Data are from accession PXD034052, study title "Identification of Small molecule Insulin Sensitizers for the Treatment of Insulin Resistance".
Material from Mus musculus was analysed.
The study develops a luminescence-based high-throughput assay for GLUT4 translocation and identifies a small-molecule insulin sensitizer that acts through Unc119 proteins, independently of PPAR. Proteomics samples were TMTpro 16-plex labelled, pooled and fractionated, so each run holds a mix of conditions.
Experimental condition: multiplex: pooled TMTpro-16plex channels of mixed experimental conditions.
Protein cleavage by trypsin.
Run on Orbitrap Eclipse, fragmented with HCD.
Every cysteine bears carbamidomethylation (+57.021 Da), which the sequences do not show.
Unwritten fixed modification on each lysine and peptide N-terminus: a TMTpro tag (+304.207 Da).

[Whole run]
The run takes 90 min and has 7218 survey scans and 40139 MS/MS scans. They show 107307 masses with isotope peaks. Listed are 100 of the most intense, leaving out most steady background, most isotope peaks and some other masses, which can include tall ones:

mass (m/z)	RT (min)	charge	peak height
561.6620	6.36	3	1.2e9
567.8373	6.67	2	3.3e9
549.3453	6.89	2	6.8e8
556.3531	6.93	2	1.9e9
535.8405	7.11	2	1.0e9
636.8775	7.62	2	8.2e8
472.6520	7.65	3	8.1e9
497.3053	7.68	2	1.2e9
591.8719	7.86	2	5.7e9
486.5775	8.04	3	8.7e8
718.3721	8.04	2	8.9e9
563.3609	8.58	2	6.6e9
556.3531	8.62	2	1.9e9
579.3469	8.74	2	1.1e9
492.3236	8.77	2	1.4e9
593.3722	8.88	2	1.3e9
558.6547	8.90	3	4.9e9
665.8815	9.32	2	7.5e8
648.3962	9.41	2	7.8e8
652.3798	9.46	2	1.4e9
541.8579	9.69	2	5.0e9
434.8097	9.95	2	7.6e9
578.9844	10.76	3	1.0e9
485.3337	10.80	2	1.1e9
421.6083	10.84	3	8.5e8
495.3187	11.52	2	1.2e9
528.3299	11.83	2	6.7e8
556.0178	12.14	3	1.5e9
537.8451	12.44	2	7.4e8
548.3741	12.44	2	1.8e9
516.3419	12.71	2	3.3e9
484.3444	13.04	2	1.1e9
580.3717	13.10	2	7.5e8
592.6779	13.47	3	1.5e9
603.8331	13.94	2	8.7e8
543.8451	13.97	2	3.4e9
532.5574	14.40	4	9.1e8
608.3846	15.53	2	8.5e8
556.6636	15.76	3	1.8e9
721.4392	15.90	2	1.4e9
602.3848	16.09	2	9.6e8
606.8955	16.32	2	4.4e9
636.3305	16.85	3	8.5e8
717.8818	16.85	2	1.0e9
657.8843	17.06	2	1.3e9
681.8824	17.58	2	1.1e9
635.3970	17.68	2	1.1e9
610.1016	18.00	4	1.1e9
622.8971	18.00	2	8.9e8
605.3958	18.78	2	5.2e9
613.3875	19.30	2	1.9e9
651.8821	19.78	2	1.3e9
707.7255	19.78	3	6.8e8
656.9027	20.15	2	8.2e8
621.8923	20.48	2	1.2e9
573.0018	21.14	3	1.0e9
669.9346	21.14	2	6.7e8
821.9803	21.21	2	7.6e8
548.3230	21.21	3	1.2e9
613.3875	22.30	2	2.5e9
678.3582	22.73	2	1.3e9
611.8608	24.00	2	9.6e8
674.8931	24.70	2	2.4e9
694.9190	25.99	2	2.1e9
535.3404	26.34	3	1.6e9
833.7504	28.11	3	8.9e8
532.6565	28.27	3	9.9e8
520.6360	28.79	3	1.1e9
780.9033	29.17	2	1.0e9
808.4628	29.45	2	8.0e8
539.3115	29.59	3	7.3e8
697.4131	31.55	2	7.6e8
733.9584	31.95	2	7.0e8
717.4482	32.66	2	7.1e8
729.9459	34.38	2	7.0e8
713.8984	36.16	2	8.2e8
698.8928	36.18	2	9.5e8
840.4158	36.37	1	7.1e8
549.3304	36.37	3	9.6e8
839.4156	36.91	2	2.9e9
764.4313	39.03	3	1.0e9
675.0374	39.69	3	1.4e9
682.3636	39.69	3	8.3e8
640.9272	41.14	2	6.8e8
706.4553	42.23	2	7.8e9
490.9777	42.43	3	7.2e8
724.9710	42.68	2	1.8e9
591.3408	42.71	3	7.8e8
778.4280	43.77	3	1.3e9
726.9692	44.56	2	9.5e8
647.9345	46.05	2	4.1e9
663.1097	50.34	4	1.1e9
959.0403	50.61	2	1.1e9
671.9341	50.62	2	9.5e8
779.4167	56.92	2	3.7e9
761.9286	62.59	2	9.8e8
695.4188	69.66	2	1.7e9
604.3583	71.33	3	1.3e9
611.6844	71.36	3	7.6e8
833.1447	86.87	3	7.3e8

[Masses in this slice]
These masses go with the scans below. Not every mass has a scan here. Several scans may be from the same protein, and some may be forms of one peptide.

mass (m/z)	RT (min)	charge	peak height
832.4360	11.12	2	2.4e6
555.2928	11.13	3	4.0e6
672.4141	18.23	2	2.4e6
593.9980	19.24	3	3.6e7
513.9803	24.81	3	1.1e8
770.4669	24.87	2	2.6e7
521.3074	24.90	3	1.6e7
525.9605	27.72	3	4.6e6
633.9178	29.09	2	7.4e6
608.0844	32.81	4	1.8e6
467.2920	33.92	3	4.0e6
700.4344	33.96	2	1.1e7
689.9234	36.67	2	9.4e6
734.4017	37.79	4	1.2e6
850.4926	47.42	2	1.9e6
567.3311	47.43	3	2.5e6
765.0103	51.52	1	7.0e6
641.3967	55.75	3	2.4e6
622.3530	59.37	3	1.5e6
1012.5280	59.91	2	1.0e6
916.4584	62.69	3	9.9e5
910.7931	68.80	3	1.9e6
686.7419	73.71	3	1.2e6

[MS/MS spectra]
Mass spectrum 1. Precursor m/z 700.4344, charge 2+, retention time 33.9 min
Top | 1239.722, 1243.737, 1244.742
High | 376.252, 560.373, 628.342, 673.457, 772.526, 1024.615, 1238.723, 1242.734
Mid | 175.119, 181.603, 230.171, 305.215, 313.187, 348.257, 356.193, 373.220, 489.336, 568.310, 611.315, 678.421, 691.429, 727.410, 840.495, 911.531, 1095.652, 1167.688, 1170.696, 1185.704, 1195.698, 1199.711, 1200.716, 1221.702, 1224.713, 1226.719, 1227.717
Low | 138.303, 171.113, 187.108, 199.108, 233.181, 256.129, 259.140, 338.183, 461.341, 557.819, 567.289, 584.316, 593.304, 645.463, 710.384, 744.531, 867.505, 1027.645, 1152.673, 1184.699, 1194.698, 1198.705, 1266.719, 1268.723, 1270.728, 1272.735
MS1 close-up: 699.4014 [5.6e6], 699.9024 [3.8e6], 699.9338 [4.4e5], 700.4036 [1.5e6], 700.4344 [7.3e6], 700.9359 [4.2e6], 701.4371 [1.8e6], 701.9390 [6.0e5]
Peaks accounted for:
- y1, 175.12
- y3, 373.22
- y6, 628.34
- y7, 727.41
- y8, 840.50
- y9, 911.53
- y10, 1024.62
- b1, 376.25
- b2, 489.34
- b3, 560.37
- b4, 673.46
- b5, 772.53
- b8, 1027.65
- y2-NH3, 259.14
- y3-NH3, 356.19
- y6-NH3, 611.32
- y7-NH3, 710.38
- a1, 348.26
- a2, 461.34
- a4, 645.46
- a5, 744.53
- prec-H2O^2+, 691.43
- internal TP-CO, 171.11
- internal TP, 199.11
- internal PGT, 256.13
- tag ion, 305.22
Proposed peptides:
#1 ALALVPGTPTR, probability 99%
Protein: Microtubule-associated protein 1A (Map1a, Q9QYR6)

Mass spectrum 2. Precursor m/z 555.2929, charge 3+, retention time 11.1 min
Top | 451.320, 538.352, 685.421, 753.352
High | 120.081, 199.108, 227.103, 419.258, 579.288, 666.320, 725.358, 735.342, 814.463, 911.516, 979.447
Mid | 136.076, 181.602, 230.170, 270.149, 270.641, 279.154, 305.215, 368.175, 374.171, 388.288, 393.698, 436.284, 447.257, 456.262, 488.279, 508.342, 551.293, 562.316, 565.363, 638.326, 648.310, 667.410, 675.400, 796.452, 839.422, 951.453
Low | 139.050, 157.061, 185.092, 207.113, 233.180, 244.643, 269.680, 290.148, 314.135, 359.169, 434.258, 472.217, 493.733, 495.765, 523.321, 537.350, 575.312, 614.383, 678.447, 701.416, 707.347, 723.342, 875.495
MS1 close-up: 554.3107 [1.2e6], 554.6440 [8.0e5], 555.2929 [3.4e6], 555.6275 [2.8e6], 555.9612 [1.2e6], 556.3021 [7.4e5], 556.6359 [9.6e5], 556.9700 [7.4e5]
Peaks accounted for:
- y1, 451.32
- y2, 538.35
- y2^2+, 269.68
- y3, 685.42
- y4, 814.46
- y5, 911.52
- y5^2+, 456.26
- b1, 419.26
- b2, 579.29
- b3, 666.32
- b4, 753.35
- b6, 979.45
- y3-H2O, 667.41
- y4-H2O, 796.45
- y5-H2O^2+, 447.26
- b3-H2O, 648.31
- b4-H2O, 735.34
- a2, 551.29
- a3, 638.33
- a4, 725.36
- a6, 951.45
- internal SP, 185.09
- internal PE-CO, 199.11
- internal PE, 227.10
- internal SPE, 314.14
- internal PEF, 374.17
- imm F, 120.08
- tag ion, 305.22
Proposed peptides:
#1 NCSSPEFSK, probability 99%
Protein: Copine-1 (Cpne1, Q8C166)

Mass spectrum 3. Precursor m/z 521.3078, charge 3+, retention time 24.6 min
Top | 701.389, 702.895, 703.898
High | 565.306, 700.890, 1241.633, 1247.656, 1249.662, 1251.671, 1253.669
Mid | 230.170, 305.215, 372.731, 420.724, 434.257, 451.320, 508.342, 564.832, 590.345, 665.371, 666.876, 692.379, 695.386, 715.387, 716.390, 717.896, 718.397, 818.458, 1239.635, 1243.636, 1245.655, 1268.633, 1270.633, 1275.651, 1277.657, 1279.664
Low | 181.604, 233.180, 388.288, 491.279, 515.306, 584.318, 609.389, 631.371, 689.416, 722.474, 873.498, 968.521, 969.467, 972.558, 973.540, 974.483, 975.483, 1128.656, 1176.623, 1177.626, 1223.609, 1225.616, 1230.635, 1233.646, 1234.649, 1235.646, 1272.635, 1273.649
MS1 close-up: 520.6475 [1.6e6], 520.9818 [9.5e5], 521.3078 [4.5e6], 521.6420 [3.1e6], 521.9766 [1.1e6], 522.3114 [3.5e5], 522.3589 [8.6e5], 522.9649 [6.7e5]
Peaks accounted for:
- y1, 451.32
- y2, 508.34
- y3, 609.39
- y4, 722.47
- y5, 873.50
- y6, 972.56
- y8, 1128.66
- y8^2+, 564.83
- b1, 434.26
- b2, 491.28
- b3, 590.35
- b4, 689.42
- prec-H2O^3+, 515.31
- tag ion, 305.22
Proposed peptides:
#1 EGVVEITGK plus a sodium ion in place of a proton (+21.982 Da), site not determined, probability 40%
Protein: Heat shock protein beta-1 (Hspb1, P14602), if the peptide is right

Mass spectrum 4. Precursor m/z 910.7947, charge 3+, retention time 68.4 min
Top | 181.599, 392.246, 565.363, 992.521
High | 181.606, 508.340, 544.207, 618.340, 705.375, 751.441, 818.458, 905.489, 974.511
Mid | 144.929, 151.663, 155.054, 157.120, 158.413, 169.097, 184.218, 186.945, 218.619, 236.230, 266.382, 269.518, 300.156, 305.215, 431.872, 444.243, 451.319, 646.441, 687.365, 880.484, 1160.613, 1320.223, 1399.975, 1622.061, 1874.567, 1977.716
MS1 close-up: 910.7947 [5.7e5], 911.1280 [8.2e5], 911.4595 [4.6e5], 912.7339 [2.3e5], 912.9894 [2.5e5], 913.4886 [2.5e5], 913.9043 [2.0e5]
Peaks accounted for:
- y1, 451.32
- y2, 508.34
- y3, 565.36
- y4, 751.44
- y5, 880.48
- b1, 392.25
- b3, 618.34
- b4, 705.38
- b5, 818.46
- b6, 905.49
- b7, 992.52
- b9, 1160.61
- b4-H2O, 687.37
- b7-H2O, 974.51
- internal PA, 169.10
- internal DLA, 300.16
- internal PAMED, 544.21
- tag ion, 305.22
Proposed peptides:
#1 SPESLSSPAMEDLAMEWGGK, probability 99%
Protein: Microtubule-associated protein 1A (Map1a, Q9QYR6)

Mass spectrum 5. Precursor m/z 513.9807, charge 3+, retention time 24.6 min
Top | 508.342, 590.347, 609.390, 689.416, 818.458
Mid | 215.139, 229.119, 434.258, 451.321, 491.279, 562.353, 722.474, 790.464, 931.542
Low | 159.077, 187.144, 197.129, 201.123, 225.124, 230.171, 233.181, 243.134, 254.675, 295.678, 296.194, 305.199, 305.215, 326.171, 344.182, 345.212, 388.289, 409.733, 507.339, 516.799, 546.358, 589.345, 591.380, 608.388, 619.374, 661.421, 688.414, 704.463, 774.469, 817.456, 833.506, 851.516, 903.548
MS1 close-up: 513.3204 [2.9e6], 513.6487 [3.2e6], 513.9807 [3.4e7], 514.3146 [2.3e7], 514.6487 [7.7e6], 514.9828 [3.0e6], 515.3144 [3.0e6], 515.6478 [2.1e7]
Peaks accounted for:
- y1, 451.32
- y2, 508.34
- y2^2+, 254.68
- y3, 609.39
- y3^2+, 305.20
- y4, 722.47
- y5, 851.52
- b1, 434.26
- b2, 491.28
- b3, 590.35
- b4, 689.42
- b5, 818.46
- b6, 931.54
- y3-H2O, 591.38
- y3-H2O^2+, 296.19
- y4-H2O, 704.46
- y5-H2O, 833.51
- a3, 562.35
- a4, 661.42
- a5, 790.46
- a6, 903.55
- internal TG, 159.08
- internal IT-CO, 187.14
- internal IT-H2O, 197.13
- internal VE-CO, 201.12
- internal IT, 215.14
- internal EI-H2O, 225.12
- internal VE, 229.12
- internal EI, 243.13
- internal EIT-H2O, 326.17
- internal EIT, 344.18
- tag ion, 305.22
Proposed peptides:
#1 EGVVEITGK, probability 99%
Protein: Heat shock protein beta-1 (Hspb1, P14602)

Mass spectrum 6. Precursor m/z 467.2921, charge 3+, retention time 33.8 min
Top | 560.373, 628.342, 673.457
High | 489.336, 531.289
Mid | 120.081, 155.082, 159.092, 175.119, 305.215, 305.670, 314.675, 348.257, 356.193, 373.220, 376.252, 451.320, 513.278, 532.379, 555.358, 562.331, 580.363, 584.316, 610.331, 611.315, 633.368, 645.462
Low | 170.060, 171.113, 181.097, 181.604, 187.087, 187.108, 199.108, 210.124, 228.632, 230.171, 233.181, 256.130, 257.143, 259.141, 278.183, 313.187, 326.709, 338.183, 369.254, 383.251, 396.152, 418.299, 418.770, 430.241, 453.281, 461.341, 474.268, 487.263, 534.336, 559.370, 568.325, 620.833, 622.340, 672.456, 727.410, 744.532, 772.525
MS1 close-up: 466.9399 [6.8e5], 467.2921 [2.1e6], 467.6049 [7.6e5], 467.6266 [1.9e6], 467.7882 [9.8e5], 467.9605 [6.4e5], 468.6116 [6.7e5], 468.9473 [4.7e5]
Same neutral mass as scan 1, at another charge and at about the same time. Recurring here: scan 1's b2, b3, b4, b5, y1, y3, y6 and y7.
Peaks accounted for:
- y1, 175.12
- y3, 373.22
- y4, 474.27
- y5, 531.29
- y6, 628.34
- y6^2+, 314.68
- y7, 727.41
- b1, 376.25
- b2, 489.34
- b3, 560.37
- b4, 673.46
- b5, 772.53
- y2-NH3, 259.14
- y3-NH3, 356.19
- y4-H2O^2+, 228.63
- y5-H2O, 513.28
- y5-H2O^2+, 257.14
- y6-H2O, 610.33
- y6-NH3, 611.32
- y6-H2O^2+, 305.67
- a1, 348.26
- a2, 461.34
- a3, 532.38
- a4, 645.46
- a5, 744.53
- internal PG, 155.08
- internal TP-CO, 171.11
- internal TP-H2O, 181.10
- internal TP, 199.11
- internal PGT, 256.13
- tag ion, 305.22
Proposed peptides:
#1 ALALVPGTPTR, probability 99%
Protein: Microtubule-associated protein 1A (Map1a, Q9QYR6)

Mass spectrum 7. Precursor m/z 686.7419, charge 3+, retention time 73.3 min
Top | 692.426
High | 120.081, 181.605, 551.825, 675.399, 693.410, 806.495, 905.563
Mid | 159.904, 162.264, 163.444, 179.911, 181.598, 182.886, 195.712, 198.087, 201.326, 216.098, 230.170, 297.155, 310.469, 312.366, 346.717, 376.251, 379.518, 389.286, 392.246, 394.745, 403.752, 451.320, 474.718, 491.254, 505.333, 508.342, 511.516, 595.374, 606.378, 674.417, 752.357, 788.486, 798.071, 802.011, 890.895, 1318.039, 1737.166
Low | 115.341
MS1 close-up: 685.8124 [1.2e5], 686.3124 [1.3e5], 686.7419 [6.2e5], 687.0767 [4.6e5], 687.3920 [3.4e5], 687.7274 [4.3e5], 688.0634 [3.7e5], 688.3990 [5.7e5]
Peaks accounted for:
- y1, 451.32
- y2, 508.34
- y3, 595.37
- y4, 692.43
- y4^2+, 346.72
- b1, 392.25
- b2, 505.33
- b3, 606.38
- b4, 693.41
- b5, 806.50
- b6, 905.56
- y4-H2O, 674.42
- b4-H2O, 675.40
- b5-H2O, 788.49
- internal NT-H2O, 198.09
- internal NT, 216.10
- imm F, 120.08
Proposed peptides:
#1 SITSLVNTFVPSGK, probability 99%
Protein: Acid ceramidase (Asah1, Q9WV54)

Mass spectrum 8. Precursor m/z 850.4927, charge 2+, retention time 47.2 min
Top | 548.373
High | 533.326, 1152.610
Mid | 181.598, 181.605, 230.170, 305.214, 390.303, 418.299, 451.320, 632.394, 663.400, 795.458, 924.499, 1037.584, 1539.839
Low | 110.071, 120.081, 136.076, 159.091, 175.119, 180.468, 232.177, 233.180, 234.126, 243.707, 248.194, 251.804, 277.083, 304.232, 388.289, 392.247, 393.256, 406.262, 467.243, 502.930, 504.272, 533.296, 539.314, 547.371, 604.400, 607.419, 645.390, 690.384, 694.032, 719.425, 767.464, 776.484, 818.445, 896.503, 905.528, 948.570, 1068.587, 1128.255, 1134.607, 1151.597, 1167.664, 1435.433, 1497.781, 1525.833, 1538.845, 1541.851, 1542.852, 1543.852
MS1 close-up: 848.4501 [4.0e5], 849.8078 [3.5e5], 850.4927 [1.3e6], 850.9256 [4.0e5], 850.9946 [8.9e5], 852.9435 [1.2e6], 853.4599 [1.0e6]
Peaks accounted for:
- y1, 451.32
- y2, 548.37
- y3, 663.40
- y4, 776.48
- y5, 905.53
- y6, 1068.59
- y7, 1167.66
- b1, 418.30
- b2, 533.33
- b3, 632.39
- b4, 795.46
- b5, 924.50
- b6, 1037.58
- b7, 1152.61
- y3-H2O, 645.39
- b7-H2O, 1134.61
- a1, 390.30
- a3, 604.40
- a4, 767.46
- a5, 896.50
- imm Y, 136.08
- tag ion, 305.21
Proposed peptides:
#1 LDVYELDPK, probability 99%
Protein: Acid ceramidase (Asah1, Q9WV54)

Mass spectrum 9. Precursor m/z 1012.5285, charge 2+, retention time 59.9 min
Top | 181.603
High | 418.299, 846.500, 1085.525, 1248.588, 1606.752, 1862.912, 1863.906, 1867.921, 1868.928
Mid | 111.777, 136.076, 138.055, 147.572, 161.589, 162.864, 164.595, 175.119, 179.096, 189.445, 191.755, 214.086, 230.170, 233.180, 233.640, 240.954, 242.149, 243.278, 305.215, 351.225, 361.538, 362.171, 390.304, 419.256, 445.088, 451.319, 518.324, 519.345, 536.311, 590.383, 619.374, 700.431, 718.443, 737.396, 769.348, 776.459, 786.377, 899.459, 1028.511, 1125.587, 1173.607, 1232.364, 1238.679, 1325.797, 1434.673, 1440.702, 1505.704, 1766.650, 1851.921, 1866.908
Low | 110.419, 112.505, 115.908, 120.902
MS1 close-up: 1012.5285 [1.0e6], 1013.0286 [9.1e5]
Peaks accounted for:
- y1, 175.12
- y6, 786.38
- y7, 899.46
- y8, 1028.51
- y9, 1085.53
- y10, 1248.59
- y11, 1434.67
- y12, 1505.70
- y13, 1606.75
- b1, 418.30
- b2, 519.35
- b3, 590.38
- b4, 776.46
- b7, 1125.59
- b8, 1238.68
- y6-NH3, 769.35
- a1, 390.30
- internal PYT, 362.17
- imm Y, 136.08
- tag ion, 305.22
Proposed peptides:
#1 LTAWYGELPYTYSR, probability 99%
Protein: Alpha-ketoglutarate-dependent dioxygenase alkB homolog 3 (Alkbh3, Q8K1E6)

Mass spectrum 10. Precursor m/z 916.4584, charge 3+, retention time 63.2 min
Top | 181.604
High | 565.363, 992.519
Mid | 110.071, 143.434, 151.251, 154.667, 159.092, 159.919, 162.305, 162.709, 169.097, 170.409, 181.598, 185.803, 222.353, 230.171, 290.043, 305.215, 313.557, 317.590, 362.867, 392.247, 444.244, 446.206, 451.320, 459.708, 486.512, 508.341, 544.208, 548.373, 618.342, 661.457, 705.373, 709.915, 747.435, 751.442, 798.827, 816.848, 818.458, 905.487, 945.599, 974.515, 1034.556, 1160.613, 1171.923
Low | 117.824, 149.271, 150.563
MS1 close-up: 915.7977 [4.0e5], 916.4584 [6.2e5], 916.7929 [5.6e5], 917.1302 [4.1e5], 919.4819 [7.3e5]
Peaks accounted for:
- y1, 451.32
- y2, 508.34
- y3, 565.36
- y4, 751.44
- b1, 392.25
- b3, 618.34
- b4, 705.37
- b5, 818.46
- b6, 905.49
- b7, 992.52
- b9, 1160.61
- y7-CH4SO, 1034.56
- b7-H2O, 974.52
- internal PAMED, 544.21
- imm W, 159.09
- tag ion, 305.22
Proposed peptides:
#1 SPESLSSPAMEDLAM[Oxidation]EWGGK selected as M+1, probability 60%
#2 SPESLSSPAM[Oxidation]EDLAMEWGGK selected as M+1, probability 35%
Protein: Microtubule-associated protein 1A (Map1a, Q9QYR6)

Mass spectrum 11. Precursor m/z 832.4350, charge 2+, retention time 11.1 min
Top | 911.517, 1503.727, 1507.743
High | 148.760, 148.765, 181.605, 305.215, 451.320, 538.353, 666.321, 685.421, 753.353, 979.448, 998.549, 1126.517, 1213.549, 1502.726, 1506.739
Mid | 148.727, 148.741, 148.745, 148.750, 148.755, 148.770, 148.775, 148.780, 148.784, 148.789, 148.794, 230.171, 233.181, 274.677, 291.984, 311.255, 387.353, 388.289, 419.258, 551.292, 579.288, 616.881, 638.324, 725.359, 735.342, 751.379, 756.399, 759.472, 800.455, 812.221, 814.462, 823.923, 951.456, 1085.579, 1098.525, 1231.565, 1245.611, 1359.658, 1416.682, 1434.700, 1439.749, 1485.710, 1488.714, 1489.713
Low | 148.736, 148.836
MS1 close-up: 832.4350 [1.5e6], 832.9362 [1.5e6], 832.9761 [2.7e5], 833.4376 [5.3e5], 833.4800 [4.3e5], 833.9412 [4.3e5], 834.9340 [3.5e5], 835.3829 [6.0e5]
The same neutral mass as scan 2, at another charge and at about the same time. Recurring here: scan 2's b3, b4, b6, y1, y2, y3, y4 and y5.
Peaks accounted for:
- y1, 451.32
- y2, 538.35
- y3, 685.42
- y4, 814.46
- y5, 911.52
- y6, 998.55
- y7, 1085.58
- y8, 1245.61
- b1, 419.26
- b2, 579.29
- b3, 666.32
- b4, 753.35
- b6, 979.45
- b7, 1126.52
- b8, 1213.55
- b4-H2O, 735.34
- a2, 551.29
- a3, 638.32
- a4, 725.36
- a6, 951.46
- a7, 1098.53
- prec-NH3^2+, 823.92
- tag ion, 305.22
Proposed peptides:
#1 NCSSPEFSK, probability 99%
Protein: Copine-1 (Cpne1, Q8C166)

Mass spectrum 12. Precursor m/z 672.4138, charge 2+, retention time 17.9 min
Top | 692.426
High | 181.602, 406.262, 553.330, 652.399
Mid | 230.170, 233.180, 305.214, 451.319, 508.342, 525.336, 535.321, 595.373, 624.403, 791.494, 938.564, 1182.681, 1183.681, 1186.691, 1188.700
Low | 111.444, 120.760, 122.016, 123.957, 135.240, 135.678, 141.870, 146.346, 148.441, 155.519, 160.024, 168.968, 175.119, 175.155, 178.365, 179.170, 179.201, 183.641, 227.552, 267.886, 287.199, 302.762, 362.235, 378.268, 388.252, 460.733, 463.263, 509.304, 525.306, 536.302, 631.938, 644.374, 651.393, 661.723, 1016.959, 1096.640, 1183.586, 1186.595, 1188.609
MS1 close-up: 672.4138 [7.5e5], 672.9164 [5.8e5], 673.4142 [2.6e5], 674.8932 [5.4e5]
Relative to scan 7, this peptide measures about 714.39 Da lighter. The peaks in common include scan 7's y1, y2, y3 and y4.
Peaks accounted for:
- y1, 451.32
- y2, 508.34
- y3, 595.37
- y4, 692.43
- y5, 791.49
- y6, 938.56
- b1, 406.26
- b2, 553.33
- b3, 652.40
- b2-H2O, 535.32
- a1, 378.27
- a2, 525.34
- a3, 624.40
- tag ion, 305.21
Proposed peptides:
#1 TFVPSGK, probability 99%
Protein: Acid ceramidase (Asah1, Q9WV54)

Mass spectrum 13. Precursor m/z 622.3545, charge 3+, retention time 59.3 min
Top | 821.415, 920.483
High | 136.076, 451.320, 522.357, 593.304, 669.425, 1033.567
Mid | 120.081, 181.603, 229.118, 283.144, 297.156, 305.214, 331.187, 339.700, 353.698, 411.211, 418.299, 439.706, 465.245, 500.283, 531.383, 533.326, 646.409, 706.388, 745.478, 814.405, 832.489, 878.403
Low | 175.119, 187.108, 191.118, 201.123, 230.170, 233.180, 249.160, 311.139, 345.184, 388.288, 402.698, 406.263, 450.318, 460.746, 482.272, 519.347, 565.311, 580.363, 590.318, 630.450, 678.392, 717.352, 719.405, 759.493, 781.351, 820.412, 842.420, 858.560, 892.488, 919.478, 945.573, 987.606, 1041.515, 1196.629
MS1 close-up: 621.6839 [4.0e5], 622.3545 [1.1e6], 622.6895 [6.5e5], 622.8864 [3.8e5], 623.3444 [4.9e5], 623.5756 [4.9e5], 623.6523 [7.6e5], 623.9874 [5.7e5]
Peaks accounted for:
- y1, 451.32
- y2, 522.36
- y3, 669.43
- y4, 832.49
- y5, 945.57
- b1, 465.25
- b2, 593.30
- b3, 706.39
- b4, 821.42
- b5, 920.48
- b6, 1033.57
- b7, 1196.63
- a2, 565.31
- a3, 678.39
- a5, 892.49
- internal ID-CO, 201.12
- internal ID, 229.12
- internal YF-CO, 283.14
- internal YF, 311.14
- imm F, 120.08
- imm Y, 136.08
- tag ion, 305.21
Proposed peptides:
#1 CQIDVLYFAK, probability 99%
Protein: Molybdopterin synthase sulfur carrier subunit (Mocs2, Q9Z224)

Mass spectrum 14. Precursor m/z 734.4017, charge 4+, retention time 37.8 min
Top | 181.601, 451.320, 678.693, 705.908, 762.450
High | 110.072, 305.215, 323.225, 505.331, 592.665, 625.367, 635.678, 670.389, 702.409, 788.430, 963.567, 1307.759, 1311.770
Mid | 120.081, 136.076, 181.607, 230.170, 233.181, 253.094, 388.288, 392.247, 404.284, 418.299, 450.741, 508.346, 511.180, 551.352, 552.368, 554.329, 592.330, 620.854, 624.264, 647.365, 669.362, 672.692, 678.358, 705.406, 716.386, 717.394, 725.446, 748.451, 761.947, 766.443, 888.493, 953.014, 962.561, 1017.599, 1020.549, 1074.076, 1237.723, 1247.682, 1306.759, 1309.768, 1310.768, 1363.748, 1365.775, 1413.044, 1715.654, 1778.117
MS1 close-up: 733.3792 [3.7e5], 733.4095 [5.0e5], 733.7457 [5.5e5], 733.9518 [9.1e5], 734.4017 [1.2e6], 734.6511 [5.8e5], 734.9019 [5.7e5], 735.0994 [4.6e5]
Peaks accounted for: no assignments
Proposed peptides: no confident match

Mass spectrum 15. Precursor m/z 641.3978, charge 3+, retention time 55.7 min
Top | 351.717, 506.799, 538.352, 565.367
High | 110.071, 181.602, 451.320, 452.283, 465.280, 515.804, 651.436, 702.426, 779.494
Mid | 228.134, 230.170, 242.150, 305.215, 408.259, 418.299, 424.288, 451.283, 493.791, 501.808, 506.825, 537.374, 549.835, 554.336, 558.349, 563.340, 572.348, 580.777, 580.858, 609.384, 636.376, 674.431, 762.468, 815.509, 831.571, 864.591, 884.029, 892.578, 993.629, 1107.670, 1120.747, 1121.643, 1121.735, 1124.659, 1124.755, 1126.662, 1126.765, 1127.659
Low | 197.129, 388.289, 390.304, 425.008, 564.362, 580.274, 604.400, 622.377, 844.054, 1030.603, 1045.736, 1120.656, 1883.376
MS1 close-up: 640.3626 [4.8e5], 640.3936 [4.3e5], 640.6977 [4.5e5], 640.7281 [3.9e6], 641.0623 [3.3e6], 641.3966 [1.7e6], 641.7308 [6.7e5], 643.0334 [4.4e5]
Peaks accounted for:
- y1, 451.32
- y2, 538.35
- y3, 651.44
- y4, 779.49
- y5, 892.58
- y6, 993.63
- y7, 1107.67
- y7^2+, 554.34
- b1, 452.28
- b2, 565.37
- b3, 702.43
- b3^2+, 351.72
- b4, 815.51
- b4^2+, 408.26
- b5^2+, 465.28
- b6, 1030.60
- b6^2+, 515.80
- b7^2+, 572.35
- b8^2+, 636.38
- y4-NH3, 762.47
- b6-H2O^2+, 506.80
- b7-NH3, 1126.66
- b7-H2O^2+, 563.34
- a1, 424.29
- a2, 537.37
- a3, 674.43
- internal LN, 228.13
- internal LQ, 242.15
- imm H, 110.07
- tag ion, 305.22
- b7-NH3 iso1, 1127.66
Proposed peptides:
#1 FLHLNTLQLSK, probability 99%
Protein: Phosphatidylinositol glycan anchor biosynthesis, class G (Pigg, D3Z3Y1)

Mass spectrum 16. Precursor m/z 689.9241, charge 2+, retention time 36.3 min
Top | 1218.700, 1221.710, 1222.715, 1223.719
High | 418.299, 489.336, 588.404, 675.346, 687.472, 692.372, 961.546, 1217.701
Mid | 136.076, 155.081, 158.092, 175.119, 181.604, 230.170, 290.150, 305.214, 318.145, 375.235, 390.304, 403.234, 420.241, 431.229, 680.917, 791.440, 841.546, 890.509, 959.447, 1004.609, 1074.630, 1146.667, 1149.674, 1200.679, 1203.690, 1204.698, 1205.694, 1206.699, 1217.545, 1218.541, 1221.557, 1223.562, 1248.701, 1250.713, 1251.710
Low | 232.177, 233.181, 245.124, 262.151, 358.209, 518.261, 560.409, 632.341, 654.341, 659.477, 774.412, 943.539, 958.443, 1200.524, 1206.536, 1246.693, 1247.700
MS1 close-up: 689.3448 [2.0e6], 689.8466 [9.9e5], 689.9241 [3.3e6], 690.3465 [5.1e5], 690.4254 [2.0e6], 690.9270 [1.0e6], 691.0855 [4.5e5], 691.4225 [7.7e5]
Peaks accounted for: no assignments
Proposed peptides: not identified

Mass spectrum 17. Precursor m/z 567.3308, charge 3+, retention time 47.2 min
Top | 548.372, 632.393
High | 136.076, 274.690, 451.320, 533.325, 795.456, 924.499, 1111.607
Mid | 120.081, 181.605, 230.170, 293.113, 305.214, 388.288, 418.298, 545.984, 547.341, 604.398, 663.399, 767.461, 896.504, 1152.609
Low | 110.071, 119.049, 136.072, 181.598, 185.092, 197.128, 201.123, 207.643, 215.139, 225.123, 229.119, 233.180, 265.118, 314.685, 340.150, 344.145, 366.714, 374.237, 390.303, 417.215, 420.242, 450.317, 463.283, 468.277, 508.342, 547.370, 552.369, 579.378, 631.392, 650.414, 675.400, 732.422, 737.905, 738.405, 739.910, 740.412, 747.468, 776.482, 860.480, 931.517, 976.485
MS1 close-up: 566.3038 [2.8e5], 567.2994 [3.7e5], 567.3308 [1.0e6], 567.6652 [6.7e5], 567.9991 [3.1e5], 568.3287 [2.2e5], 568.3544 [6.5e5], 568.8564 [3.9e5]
Same neutral mass as scan 8, at another charge and at about the same time. The peaks in common include scan 8's b3, b4, b5, b7, y1, y2, y3 and y4.
Peaks accounted for:
- y1, 451.32
- y2, 548.37
- y2^2+, 274.69
- y3, 663.40
- y4, 776.48
- b1, 418.30
- b2, 533.33
- b3, 632.39
- b4, 795.46
- b5, 924.50
- b7, 1152.61
- a1, 390.30
- a3, 604.40
- a4, 767.46
- a5, 896.50
- internal LD-CO, 201.12
- internal LD, 229.12
- internal YE-CO, 265.12
- internal YE, 293.11
- imm Y, 136.08
- tag ion, 305.21
Proposed peptides:
#1 LDVYELDPK, probability 99%
Protein: Acid ceramidase (Asah1, Q9WV54)

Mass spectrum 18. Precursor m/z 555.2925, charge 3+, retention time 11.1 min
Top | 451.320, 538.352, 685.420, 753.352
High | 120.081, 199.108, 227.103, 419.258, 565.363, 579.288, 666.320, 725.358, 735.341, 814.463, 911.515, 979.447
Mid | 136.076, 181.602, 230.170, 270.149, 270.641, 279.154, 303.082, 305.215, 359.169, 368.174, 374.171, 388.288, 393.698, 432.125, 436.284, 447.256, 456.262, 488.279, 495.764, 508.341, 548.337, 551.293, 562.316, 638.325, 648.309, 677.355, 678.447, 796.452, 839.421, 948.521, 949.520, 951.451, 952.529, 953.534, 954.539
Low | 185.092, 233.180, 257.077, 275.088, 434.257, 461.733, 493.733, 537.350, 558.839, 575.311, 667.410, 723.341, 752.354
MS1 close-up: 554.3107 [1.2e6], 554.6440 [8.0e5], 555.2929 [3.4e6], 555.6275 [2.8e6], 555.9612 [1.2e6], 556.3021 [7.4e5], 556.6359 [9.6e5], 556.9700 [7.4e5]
The same neutral mass as scan 11, at another charge and at about the same time. Shared peaks include that scan's b3, b4, b6, y1, y2, y3, y4 and y5.
Peaks accounted for:
- y1, 451.32
- y2, 538.35
- y3, 685.42
- y4, 814.46
- y5, 911.52
- y5^2+, 456.26
- b1, 419.26
- b2, 579.29
- b3, 666.32
- b4, 753.35
- b6, 979.45
- y3-H2O, 667.41
- y4-H2O, 796.45
- y5-H2O^2+, 447.26
- b3-H2O, 648.31
- b4-H2O, 735.34
- a2, 551.29
- a3, 638.33
- a4, 725.36
- a6, 951.45
- internal SP, 185.09
- internal PE-CO, 199.11
- internal PE, 227.10
- internal PEF, 374.17
- imm F, 120.08
- tag ion, 305.22
Proposed peptides:
#1 NCSSPEFSK, probability 99%
Protein: Copine-1 (Cpne1, Q8C166)

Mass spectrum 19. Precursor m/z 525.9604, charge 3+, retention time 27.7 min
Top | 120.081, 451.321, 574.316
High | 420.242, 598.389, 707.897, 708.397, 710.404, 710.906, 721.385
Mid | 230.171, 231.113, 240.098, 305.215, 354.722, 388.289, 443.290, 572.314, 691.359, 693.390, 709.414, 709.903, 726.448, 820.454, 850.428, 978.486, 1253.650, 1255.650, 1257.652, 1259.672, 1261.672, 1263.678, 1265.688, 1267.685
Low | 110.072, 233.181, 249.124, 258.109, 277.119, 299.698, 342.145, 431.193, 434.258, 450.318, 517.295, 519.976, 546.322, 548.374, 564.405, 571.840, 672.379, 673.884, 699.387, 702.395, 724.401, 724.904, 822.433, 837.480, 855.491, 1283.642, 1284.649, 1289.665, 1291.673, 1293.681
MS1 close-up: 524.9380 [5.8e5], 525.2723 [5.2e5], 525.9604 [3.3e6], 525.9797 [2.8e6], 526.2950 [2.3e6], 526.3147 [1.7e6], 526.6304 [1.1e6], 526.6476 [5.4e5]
Peaks accounted for:
- y1, 451.32
- y2, 598.39
- y2^2+, 299.70
- y3, 726.45
- y4, 855.49
- b1, 420.24
- b2, 517.30
- b3, 574.32
- b4, 721.39
- b5, 850.43
- b6, 978.49
- y4-H2O, 837.48
- a3, 546.32
- a4, 693.39
- a5, 822.43
- internal EQ-H2O, 240.10
- internal FE-CO, 249.12
- internal EQ, 258.11
- internal FE, 277.12
- internal PGFE, 431.19
- imm F, 120.08
- tag ion, 305.22
Proposed peptides:
#1 DPGFEQFK, probability 99%
Protein: Phosphatidylinositol glycan anchor biosynthesis, class G (Pigg, D3Z3Y1)

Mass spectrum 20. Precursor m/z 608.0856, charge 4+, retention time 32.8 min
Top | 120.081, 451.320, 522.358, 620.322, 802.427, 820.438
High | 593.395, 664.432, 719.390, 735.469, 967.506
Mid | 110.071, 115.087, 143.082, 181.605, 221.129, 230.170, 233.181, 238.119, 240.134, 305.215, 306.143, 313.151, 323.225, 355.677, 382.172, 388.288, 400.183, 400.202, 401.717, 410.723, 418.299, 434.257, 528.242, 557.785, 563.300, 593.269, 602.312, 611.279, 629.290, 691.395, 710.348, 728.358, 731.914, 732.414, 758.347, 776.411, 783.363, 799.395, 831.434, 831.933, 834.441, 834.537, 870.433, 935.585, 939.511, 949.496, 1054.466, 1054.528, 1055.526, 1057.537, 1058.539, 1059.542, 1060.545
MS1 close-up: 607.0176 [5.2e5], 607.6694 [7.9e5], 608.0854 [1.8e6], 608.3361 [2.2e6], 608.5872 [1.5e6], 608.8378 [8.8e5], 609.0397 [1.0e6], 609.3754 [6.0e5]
Peaks accounted for:
- y1, 451.32
- y2, 522.36
- y3, 593.40
- y4, 664.43
- y5, 735.47
- y6, 834.54
- y7, 935.59
- y13^2+, 731.91
- b1, 434.26
- b2, 563.30
- b3, 620.32
- b4, 719.39
- b5, 820.44
- b6, 967.51
- b3-H2O, 602.31
- b5-H2O, 802.43
- b6-H2O, 949.50
- a4, 691.40
- a6, 939.51
- internal AA-CO, 115.09
- internal AA, 143.08
- internal PSAG, 313.15
- internal PSAGS, 400.18
- internal PSAGSQ, 528.24
- imm F, 120.08
- tag ion, 305.22
- y13^2+ iso1, 732.41
Proposed peptides:
#1 EEGVTFPSAGSQTVAAAAK, probability 99%
Protein: Signal transducing adapter molecule 2 (Stam2, O88811)

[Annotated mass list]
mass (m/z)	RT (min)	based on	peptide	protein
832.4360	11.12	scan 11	NCSSPEFSK	Cpne1
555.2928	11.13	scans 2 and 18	NCSSPEFSK	Cpne1
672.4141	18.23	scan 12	TFVPSGK	Asah1
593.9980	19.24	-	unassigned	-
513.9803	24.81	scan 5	EGVVEITGK	Hspb1
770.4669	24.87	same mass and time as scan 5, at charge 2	EGVVEITGK	Hspb1
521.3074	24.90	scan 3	EGVVEITGK plus a sodium ion in place of a proton (+21.982 Da), site not determined (only a guess)	Hspb1, if the peptide is right
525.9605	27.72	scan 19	DPGFEQFK	Pigg
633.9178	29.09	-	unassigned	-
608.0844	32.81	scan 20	EEGVTFPSAGSQTVAAAAK	Stam2
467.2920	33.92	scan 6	ALALVPGTPTR	Map1a
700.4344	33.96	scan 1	ALALVPGTPTR	Map1a
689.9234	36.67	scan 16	unassigned	-
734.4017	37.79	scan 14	unassigned	-
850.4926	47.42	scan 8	LDVYELDPK	Asah1
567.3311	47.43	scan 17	LDVYELDPK	Asah1
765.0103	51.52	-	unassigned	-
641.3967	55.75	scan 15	FLHLNTLQLSK	Pigg
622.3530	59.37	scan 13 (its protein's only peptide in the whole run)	CQIDVLYFAK	Mocs2 (rests on one peptide)
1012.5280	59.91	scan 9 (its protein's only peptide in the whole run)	LTAWYGELPYTYSR	Alkbh3 (rests on one peptide)
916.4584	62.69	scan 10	SPESLSSPAMEDLAM[Oxidation]EWGGK selected as M+1 (site uncertain)	Map1a
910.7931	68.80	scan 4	SPESLSSPAMEDLAMEWGGK	Map1a
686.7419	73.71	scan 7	SITSLVNTFVPSGK	Asah1

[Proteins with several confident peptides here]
- Scans 1, 4, 6 and 10: 2 peptides of Microtubule-associated protein 1A (Map1a, Q9QYR6). These scans cover residues 1310-1329 and 2175-2185 of its 2776 residues.
- Scans 7, 8, 12 and 17: 3 peptides of Acid ceramidase (Asah1, Q9WV54). These scans cover residues 78-91 and 301-309 of its 394 residues.
- Scans 15 and 19: 2 peptides of Phosphatidylinositol glycan anchor biosynthesis, class G (Pigg, D3Z3Y1). These scans cover residues 350-360 and 372-379 of its 983 residues.